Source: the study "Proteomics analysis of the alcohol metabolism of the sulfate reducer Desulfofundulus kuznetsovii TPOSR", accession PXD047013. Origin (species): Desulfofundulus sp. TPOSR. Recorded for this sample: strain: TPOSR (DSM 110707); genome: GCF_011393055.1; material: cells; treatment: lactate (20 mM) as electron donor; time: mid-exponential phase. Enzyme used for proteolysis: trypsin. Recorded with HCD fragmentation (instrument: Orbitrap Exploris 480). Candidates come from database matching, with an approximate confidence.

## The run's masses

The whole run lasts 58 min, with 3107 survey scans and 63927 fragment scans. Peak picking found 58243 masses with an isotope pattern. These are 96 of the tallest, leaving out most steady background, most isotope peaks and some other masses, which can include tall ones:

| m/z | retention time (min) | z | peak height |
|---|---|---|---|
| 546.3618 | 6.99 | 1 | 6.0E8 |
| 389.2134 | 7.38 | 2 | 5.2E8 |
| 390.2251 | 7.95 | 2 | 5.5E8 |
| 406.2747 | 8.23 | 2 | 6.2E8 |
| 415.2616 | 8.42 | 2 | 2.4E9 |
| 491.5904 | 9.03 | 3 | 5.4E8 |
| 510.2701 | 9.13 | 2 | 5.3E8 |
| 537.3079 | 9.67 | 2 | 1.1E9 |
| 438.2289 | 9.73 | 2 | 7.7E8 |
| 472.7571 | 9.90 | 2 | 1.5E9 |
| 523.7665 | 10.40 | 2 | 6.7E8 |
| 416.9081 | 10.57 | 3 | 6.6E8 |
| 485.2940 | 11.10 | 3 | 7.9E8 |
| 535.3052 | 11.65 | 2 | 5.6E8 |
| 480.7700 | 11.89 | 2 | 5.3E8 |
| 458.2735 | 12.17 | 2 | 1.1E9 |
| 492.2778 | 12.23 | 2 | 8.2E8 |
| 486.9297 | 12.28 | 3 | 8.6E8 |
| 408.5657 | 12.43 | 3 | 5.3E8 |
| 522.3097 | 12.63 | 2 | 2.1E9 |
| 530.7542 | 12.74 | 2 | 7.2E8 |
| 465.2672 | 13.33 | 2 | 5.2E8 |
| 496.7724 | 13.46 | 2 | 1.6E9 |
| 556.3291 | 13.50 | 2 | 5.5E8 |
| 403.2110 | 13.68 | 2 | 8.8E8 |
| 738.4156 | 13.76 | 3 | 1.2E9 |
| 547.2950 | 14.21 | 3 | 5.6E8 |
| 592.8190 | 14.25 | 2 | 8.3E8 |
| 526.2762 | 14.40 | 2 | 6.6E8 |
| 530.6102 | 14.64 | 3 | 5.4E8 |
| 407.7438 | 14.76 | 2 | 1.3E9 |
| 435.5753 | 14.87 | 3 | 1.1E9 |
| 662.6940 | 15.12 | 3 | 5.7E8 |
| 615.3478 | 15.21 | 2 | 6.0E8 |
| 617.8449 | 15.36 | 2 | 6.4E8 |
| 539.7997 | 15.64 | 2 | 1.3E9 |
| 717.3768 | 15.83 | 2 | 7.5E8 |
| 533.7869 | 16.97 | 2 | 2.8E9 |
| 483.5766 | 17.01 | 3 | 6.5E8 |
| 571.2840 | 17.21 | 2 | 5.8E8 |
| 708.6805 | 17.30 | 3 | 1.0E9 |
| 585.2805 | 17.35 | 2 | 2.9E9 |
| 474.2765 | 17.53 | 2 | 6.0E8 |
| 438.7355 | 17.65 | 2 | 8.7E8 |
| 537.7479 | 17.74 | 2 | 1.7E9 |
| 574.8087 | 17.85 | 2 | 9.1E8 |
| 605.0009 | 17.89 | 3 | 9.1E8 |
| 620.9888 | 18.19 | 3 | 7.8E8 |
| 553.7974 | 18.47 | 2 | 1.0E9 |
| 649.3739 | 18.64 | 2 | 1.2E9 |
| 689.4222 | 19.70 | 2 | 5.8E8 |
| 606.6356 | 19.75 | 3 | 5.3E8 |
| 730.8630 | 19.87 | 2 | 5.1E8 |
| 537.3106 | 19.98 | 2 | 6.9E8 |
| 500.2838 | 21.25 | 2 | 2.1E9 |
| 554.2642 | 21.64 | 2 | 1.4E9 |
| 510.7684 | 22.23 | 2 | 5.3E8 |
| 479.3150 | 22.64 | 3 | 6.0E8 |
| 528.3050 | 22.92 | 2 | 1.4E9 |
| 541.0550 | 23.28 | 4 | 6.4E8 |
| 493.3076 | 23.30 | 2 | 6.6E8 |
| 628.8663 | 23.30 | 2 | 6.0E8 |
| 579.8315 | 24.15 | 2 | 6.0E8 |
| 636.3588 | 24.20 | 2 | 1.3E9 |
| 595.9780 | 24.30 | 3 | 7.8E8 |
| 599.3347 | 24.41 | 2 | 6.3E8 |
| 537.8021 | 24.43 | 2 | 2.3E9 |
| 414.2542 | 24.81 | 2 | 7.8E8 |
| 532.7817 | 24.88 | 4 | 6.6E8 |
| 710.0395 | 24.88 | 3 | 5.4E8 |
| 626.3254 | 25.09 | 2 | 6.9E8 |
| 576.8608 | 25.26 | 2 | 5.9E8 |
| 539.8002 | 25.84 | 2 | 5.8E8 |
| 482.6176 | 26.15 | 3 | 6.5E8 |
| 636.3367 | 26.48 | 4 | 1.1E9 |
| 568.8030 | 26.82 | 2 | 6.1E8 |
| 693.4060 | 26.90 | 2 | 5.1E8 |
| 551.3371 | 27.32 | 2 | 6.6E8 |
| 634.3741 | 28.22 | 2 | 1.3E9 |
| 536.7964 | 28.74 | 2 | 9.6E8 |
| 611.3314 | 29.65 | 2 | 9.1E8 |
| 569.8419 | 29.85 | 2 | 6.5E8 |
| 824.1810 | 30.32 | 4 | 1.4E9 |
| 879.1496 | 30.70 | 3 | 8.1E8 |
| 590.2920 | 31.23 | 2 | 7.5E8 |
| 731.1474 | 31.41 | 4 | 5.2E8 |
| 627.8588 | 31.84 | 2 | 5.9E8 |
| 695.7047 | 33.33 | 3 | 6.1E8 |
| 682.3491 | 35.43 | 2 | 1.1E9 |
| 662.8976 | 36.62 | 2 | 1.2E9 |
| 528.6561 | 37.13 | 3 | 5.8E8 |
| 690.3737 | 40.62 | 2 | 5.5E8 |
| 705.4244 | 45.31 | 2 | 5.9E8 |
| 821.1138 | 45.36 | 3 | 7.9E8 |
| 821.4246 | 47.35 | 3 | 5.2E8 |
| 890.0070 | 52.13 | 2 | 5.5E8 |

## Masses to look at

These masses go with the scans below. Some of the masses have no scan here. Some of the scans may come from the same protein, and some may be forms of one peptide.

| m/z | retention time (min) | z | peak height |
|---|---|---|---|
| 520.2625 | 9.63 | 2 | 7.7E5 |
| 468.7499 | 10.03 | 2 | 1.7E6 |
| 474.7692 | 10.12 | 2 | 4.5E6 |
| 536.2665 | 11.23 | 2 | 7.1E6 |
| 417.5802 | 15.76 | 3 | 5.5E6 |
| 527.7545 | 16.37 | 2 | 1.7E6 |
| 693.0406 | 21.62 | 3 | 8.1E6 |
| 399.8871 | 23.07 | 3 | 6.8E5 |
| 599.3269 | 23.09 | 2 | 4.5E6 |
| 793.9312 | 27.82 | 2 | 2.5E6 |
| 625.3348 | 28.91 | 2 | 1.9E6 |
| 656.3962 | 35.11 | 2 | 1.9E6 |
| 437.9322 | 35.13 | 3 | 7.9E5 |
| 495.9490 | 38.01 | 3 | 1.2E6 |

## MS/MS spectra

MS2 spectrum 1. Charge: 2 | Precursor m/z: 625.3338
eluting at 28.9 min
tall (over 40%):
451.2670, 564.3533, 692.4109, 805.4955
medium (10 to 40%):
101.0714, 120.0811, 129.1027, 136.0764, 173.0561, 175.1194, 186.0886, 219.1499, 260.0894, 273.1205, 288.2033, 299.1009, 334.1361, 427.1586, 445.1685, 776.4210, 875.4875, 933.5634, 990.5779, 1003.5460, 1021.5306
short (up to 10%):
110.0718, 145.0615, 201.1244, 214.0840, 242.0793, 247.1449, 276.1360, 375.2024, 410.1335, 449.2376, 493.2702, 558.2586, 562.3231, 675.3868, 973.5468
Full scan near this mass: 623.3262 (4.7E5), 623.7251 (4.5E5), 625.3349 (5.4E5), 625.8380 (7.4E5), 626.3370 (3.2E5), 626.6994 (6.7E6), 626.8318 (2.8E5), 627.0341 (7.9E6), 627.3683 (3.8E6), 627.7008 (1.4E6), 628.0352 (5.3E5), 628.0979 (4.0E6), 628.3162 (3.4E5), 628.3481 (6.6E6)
Ion assignments: -
Possible sequences: unidentified

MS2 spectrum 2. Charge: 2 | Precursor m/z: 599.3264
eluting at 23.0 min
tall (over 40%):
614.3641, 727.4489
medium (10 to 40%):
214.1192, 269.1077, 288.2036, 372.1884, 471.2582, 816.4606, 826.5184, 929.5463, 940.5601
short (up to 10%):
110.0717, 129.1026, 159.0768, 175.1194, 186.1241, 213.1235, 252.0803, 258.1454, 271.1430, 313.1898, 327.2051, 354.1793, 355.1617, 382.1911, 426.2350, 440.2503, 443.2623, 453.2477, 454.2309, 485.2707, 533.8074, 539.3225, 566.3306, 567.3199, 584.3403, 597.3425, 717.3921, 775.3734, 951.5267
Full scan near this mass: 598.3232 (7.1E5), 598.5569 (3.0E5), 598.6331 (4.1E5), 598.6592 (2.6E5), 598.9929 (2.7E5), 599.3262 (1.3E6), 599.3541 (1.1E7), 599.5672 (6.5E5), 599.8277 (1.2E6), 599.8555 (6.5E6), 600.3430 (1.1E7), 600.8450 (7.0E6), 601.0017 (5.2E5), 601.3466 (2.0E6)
Ion assignments: y1 = 175.1194, y2 = 288.2036, y6 = 717.3921, y7 = 816.4606, y8 = 929.5463, y9^2 = 533.8074, b2 = 269.1077, b3 = 382.1911, imm(H) = 110.0717
Possible sequences:
- MHIVNVTDLR (confidence 0.99)
Protein: Antitoxin (SAMN02745219_03488, A0A1M6MNP8, Desulfofundulus thermosubterraneus)
Likely interfering peptide: TGVNVLPATVAR (2+, m/z 599.35): b2 = 159.0768, b3 = 258.1454, b4 = 372.1884, b5 = 471.2582, b6 = 584.3403, y6 = 614.3641, y7 = 727.4489, y8 = 826.5184, y9 = 940.5601

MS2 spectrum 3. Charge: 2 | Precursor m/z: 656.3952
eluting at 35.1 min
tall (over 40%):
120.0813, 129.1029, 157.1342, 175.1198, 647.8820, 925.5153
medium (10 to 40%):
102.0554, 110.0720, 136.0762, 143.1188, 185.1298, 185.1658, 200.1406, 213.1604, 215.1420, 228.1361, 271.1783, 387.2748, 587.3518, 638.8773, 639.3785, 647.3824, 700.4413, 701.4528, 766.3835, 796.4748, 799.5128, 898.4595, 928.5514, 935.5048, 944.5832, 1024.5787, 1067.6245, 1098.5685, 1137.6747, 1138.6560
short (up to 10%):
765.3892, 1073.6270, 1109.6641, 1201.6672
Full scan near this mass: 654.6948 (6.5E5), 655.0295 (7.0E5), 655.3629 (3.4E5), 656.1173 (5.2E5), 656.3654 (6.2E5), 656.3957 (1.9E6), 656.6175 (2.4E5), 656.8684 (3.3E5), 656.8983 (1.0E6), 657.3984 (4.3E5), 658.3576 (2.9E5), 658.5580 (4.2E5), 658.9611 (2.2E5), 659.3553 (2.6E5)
Ion assignments: y1 = 175.1198, y3 = 387.2748, y5 = 587.3518, y6 = 700.4413, y7 = 799.5128, y8 = 928.5514, b2 = 228.1361, b7 = 796.4748, b8 = 925.5153, b9 = 1024.5787, b10 = 1137.6747, y2-17 = 271.1783, y9-17 = 1067.6245, a2 = 200.1406, p-18^2 = 647.3824, p-17^2 = 647.8820, internal-LA-28 = 157.1342, internal-LA = 185.1298, internal-VL-28 = 185.1658, internal-VL = 213.1604, imm(E) = 102.0554
Possible sequences:
- NIREVLAEVIR (confidence 0.99)
Protein: Antitoxin (SAMN02745219_03488, A0A1M6MNP8, Desulfofundulus thermosubterraneus)

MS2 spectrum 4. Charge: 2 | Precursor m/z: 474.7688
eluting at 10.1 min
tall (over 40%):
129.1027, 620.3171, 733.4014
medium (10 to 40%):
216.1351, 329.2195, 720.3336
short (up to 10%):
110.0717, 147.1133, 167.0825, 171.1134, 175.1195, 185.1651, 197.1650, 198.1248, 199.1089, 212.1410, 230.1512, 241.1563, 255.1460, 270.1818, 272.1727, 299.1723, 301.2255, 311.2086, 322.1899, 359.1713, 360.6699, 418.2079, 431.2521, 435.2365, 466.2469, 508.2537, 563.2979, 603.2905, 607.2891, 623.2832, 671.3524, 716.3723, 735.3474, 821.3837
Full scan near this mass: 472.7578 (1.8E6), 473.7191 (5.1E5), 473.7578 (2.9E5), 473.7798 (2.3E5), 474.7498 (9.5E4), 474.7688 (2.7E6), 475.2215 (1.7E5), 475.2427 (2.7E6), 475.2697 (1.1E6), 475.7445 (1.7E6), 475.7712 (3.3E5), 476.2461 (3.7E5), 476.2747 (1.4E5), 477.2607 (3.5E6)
Ion assignments: y1 = 175.1195, y2 = 272.1727, y3 = 435.2365, y4 = 563.2979, y5 = 620.3171, y6 = 733.4014, y7^2 = 431.2521, b2 = 216.1351, b3 = 329.2195, y2-17 = 255.1460, y3-17 = 418.2079, y5-17 = 603.2905, y6-17 = 716.3723, b2-18 = 198.1248, b2-17 = 199.1089, b3-18 = 311.2086, a3 = 301.2255, internal-IG = 171.1134, internal-IGQ = 299.1723
Possible sequences:
- SKIGQYPR (confidence 0.99)
Protein: Type I-B CRISPR-associated protein Cas7/Csh2 (cas7b, A0A6N7ITF1, Desulfofundulus thermobenzoicus)
Likely interfering peptide: KTPDGEFR (2+, m/z 475.24): b2 = 230.1512, y2 = 322.1899, y4 = 508.2537, y5 = 623.2832, y6 = 720.3336, y7 = 821.3837

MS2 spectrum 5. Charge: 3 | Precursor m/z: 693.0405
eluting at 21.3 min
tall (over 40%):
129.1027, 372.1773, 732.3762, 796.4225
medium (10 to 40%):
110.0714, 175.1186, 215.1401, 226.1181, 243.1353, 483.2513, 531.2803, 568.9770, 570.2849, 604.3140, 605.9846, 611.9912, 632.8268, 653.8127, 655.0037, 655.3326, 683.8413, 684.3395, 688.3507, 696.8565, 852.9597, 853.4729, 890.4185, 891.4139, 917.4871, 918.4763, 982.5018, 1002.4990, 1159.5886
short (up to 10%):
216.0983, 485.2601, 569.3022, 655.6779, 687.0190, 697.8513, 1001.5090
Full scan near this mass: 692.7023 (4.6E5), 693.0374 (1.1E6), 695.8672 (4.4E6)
Ion assignments: y1 = 175.1186, y8^2 = 483.2513, y10^2 = 604.3140, y11^2 = 632.8268, y12^2 = 696.8565, y13^2 = 732.3762, y14^2 = 796.4225, y15^2 = 852.9597, y15^3 = 568.9770, y16^2 = 917.4871, y16^3 = 611.9912, y17^3 = 655.0037, b2 = 243.1353, b3 = 372.1773, b4 = 485.2601, y6-17 = 688.3507, a2 = 215.1401, p-17^3 = 687.0190, y17^3 iso1 = 655.3326
Possible sequences:
- LEELKAQGIEPYGGRYPR isolated at M+1 (confidence 0.99)
Protein: Lysine--tRNA ligase (lysS, A0A1M6JXT7, Desulfofundulus thermosubterraneus)

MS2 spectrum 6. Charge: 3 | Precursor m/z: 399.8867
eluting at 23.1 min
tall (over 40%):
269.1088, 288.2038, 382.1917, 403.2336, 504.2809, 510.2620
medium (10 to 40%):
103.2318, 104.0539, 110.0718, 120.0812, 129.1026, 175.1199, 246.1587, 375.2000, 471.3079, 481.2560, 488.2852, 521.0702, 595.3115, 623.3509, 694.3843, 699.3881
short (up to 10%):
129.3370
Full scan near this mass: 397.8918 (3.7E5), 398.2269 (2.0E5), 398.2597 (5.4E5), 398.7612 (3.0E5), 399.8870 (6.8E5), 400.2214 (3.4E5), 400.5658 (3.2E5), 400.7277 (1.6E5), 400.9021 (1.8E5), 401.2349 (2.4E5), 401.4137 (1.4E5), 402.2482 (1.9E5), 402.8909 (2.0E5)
The same neutral mass as scan 2, in a different charge state and at about the same time. Recurring here: that scan's b2, b3, y1 and y2.
Ion assignments: y1 = 175.1199, y2 = 288.2038, y3 = 403.2336, y4 = 504.2809, b2 = 269.1088, b3 = 382.1917, b4 = 481.2560, b5 = 595.3115, b6 = 694.3843, y6-18 = 699.3881, imm(M) = 104.0539, imm(H) = 110.0718
Possible sequences:
- MHIVNVTDLR (confidence 0.99)
Protein: Antitoxin (SAMN02745219_03488, A0A1M6MNP8, Desulfofundulus thermosubterraneus)

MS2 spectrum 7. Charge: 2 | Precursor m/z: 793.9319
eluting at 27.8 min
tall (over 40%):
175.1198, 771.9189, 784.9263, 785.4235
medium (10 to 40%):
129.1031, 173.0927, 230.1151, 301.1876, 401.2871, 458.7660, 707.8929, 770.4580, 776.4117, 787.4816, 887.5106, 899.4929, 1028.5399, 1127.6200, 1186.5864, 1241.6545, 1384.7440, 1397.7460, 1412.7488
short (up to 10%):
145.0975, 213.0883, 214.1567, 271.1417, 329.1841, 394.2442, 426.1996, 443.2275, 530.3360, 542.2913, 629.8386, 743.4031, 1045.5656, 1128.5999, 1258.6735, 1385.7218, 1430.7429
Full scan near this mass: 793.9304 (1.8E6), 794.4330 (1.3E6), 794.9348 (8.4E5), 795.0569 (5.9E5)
Ion assignments: y1 = 175.1198, y3 = 401.2871, y4 = 530.3360, y8 = 1045.5656, y10 = 1258.6735, y10^2 = 629.8386, y13^2 = 743.4031, b4 = 329.1841, b5 = 443.2275, b6 = 542.2913, b11 = 1186.5864, b13 = 1412.7488, y8-17 = 1028.5399, y9-17 = 1127.6200, y10-17 = 1241.6545, b5-17 = 426.1996, a4 = 301.1876, a13 = 1384.7440, p-18^2 = 784.9263, p-17^2 = 785.4235
Possible sequences:
- TGGLNVRETEELIR (confidence 0.95)
Protein: Chromosome partitioning protein, ParB family (SAMN02745219_00801, A0A1M6D2E4, Desulfofundulus thermosubterraneus)

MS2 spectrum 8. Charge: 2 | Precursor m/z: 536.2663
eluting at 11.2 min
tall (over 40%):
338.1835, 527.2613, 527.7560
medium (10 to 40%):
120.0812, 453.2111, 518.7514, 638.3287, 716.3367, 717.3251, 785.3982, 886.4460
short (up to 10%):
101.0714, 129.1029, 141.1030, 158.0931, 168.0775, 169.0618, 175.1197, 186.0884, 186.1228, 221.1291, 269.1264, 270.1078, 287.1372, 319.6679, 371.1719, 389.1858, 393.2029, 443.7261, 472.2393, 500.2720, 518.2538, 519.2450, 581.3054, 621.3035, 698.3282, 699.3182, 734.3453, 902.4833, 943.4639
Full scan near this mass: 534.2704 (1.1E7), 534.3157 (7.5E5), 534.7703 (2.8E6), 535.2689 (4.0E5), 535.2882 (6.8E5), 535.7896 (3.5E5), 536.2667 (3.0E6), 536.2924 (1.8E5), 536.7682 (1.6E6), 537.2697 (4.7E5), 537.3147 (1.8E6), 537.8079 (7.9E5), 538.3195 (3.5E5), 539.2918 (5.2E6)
Ion assignments: y1 = 175.1197, y2 = 338.1835, y3 = 453.2111, y4 = 581.3054, y5 = 638.3287, y5^2 = 319.6679, y6 = 785.3982, y6^2 = 393.2029, y7 = 886.4460, y7^2 = 443.7261, y8 = 943.4639, y8^2 = 472.2393, b2 = 186.0884, b3 = 287.1372, b7 = 734.3453, y5-17 = 621.3035, b2-18 = 168.0775, b2-17 = 169.0618, b3-18 = 269.1264, b3-17 = 270.1078, b7-18 = 716.3367, b7-17 = 717.3251, a1 = 101.0714, a2 = 158.0931, p-18^2 = 527.2613, p-17^2 = 527.7560, internal-GK = 186.1228, imm(F) = 120.0812
Possible sequences:
- QGTFGKDYR (confidence 0.99)
Protein: Type I-B CRISPR-associated protein Cas7/Csh2 (cas7b, A0A6N7ITF1, Desulfofundulus thermobenzoicus)

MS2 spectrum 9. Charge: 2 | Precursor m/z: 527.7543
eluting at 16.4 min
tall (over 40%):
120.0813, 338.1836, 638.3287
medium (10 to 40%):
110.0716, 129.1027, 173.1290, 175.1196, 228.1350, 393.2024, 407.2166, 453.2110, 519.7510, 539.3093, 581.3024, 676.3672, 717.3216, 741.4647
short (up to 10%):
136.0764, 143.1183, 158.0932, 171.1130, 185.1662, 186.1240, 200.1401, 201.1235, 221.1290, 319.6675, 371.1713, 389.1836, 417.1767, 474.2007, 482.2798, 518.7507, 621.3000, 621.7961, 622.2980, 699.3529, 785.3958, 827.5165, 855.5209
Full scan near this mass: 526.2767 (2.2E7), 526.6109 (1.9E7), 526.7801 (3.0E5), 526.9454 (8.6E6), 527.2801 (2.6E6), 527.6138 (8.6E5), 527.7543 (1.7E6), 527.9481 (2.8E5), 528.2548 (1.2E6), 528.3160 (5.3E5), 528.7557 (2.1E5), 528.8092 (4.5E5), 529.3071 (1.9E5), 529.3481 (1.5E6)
Against scan 8, this peptide measures about 17.02 Da lighter. Recurring here: scan 8's y1, y2, y3, y4, y5, y5^2, y6 and y6^2. Shifted by that mass: that scan's b7 to 717.3216.
Ion assignments: y1 = 175.1196, y2 = 338.1836, y3 = 453.2110, y4 = 581.3024, y5 = 638.3287, y5^2 = 319.6675, y6 = 785.3958, y6^2 = 393.2024, b4 = 417.1767, b5 = 474.2007, b7 = 717.3216, y1-17 = 158.0932, y5-17 = 621.3000, a4 = 389.1836, p-18^2 = 518.7507, internal-GK = 186.1240, imm(F) = 120.0813, imm(Y) = 136.0764
Possible sequences:
- [-17.0265]-QGTFGKDYR (confidence 0.99)
Protein: Type I-B CRISPR-associated protein Cas7/Csh2 (cas7b, A0A6N7ITF1, Desulfofundulus thermobenzoicus)

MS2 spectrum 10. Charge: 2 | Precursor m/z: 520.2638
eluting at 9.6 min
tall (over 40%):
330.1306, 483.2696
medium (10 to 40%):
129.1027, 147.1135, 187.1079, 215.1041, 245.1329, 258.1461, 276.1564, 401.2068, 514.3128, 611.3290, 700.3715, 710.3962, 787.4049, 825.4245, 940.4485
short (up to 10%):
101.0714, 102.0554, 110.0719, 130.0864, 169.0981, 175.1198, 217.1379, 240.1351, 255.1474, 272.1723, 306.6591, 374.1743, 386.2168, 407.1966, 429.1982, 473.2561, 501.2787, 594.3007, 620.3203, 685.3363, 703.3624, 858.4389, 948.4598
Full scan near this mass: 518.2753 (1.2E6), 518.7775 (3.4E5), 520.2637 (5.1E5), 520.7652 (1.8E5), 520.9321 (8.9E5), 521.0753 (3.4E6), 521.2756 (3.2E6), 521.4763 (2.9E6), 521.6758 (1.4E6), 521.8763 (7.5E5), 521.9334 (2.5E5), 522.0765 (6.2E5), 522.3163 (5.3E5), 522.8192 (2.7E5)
Ion assignments: y1 = 175.1198, y2 = 272.1723, y3 = 386.2168, y4 = 483.2696, y5 = 611.3290, y6 = 710.3962, y7 = 825.4245, y8 = 940.4485, b2 = 215.1041, b3 = 330.1306, b4 = 429.1982, y2-17 = 255.1474, y5-17 = 594.3007, a2 = 187.1079, a4 = 401.2068, imm(Q) = 101.0714
Possible sequences:
- VDDVQPNPR (confidence 0.75)
- something unlisted (confidence 0.25)

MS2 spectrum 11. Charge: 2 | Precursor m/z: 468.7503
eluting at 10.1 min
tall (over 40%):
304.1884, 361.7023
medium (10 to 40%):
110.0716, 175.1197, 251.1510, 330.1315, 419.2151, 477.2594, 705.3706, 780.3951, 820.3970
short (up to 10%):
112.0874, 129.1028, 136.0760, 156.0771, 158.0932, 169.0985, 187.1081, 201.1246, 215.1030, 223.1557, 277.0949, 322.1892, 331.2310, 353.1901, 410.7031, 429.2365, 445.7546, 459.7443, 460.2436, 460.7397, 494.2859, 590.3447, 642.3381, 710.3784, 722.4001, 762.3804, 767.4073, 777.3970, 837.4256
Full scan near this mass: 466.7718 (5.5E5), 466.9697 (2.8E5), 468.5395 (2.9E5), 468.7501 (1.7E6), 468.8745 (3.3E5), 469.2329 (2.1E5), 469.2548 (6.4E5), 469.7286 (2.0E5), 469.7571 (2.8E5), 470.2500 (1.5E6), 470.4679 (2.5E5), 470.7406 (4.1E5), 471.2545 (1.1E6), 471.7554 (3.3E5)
Ion assignments: y1 = 175.1197, y3 = 494.2859, y4^2 = 304.1884, y5 = 722.4001, y5^2 = 361.7023, y6 = 837.4256, y6^2 = 419.2151, b2 = 215.1030, b3 = 330.1315, b6 = 762.3804, y1-17 = 158.0932, y3-17 = 477.2594, y4-17 = 590.3447, y5-17 = 705.3706, y5-17^2 = 353.1901, y6-17 = 820.3970, y6-17^2 = 410.7031, a2 = 187.1081, p-18^2 = 459.7443, imm(R-17) = 112.0874, imm(Y) = 136.0760
Possible sequences:
- VDDLRYR (confidence 0.50)
- DVDLRYR (confidence 0.05)
- something unlisted (confidence 0.45)

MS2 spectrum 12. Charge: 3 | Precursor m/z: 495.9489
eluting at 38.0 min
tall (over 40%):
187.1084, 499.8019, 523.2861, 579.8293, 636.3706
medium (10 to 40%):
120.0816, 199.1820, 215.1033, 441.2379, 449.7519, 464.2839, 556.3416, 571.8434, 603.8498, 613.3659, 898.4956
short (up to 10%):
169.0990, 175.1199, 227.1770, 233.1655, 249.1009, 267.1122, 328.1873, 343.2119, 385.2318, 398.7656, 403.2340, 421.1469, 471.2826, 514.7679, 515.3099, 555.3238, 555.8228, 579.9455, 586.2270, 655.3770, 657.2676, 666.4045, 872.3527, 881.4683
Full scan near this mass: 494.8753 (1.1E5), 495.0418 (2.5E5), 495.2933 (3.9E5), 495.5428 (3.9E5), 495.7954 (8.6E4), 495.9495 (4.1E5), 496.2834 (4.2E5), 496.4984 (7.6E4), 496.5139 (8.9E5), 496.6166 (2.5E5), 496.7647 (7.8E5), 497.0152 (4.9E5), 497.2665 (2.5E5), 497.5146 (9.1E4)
Ion assignments: y7 = 898.4956, y7^2 = 449.7519, y8^2 = 523.2861, y9^2 = 579.8293, y10^2 = 636.3706, b2 = 215.1033, b3 = 328.1873, y7-17 = 881.4683, y7-17^2 = 441.2379, y8-17^2 = 514.7679, a2 = 187.1084, internal-IL-28 = 199.1820, internal-IL = 227.1770, imm(F) = 120.0816
Possible sequences:
- DVILFPLMRPRE (confidence 0.90)
Protein: a variant or close relative of Lysine--tRNA ligase (lysS, A0A1M6JXT7, Desulfofundulus thermosubterraneus)
Likely interfering peptide: EHGDFATNLAMLLARPAR (4+, m/z 496.51): y1 = 175.1199, b2 = 267.1122, y3 = 343.2119, b5 = 586.2270, b6 = 657.2676, b8 = 872.3527

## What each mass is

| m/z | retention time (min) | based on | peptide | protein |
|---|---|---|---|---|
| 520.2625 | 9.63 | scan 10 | VDDVQPNPR (uncertain) | - |
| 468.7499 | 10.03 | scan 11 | VDDLRYR (uncertain) | - |
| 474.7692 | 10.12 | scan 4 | SKIGQYPR | cas7b |
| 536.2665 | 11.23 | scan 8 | QGTFGKDYR | cas7b |
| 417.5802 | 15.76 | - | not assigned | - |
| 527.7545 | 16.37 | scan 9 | [-17.0265]-QGTFGKDYR | cas7b |
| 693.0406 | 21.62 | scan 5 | LEELKAQGIEPYGGRYPR isolated at M+1 | lysS |
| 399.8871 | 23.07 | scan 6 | MHIVNVTDLR | Antitoxin (A0A1M6MNP8) |
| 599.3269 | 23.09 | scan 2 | MHIVNVTDLR | Antitoxin (A0A1M6MNP8) |
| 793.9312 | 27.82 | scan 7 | TGGLNVRETEELIR | Chromosome partitioning protein, ParB family (A0A1M6D2E4) |
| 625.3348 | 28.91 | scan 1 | not assigned | - |
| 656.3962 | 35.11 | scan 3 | NIREVLAEVIR | Antitoxin (A0A1M6MNP8) |
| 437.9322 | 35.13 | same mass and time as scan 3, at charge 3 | NIREVLAEVIR | Antitoxin (A0A1M6MNP8) |
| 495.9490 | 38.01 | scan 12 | DVILFPLMRPRE | a variant or close relative of lysS |

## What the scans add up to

- Scans 2, 3 and 6: 2 peptides of Antitoxin (SAMN02745219_03488, A0A1M6MNP8, Desulfofundulus thermosubterraneus). These scans cover residues 1-10 and 12-22 of its 100 residues.
- Scans 4, 8 and 9: 2 peptides of Type I-B CRISPR-associated protein Cas7/Csh2 (cas7b, A0A6N7ITF1, Desulfofundulus thermobenzoicus). These scans cover residues 158-166 and 221-228 of its 322 residues.
- Scans 5 and 12: 2 peptides of Lysine--tRNA ligase (lysS, A0A1M6JXT7, Desulfofundulus thermosubterraneus) or of its close relatives.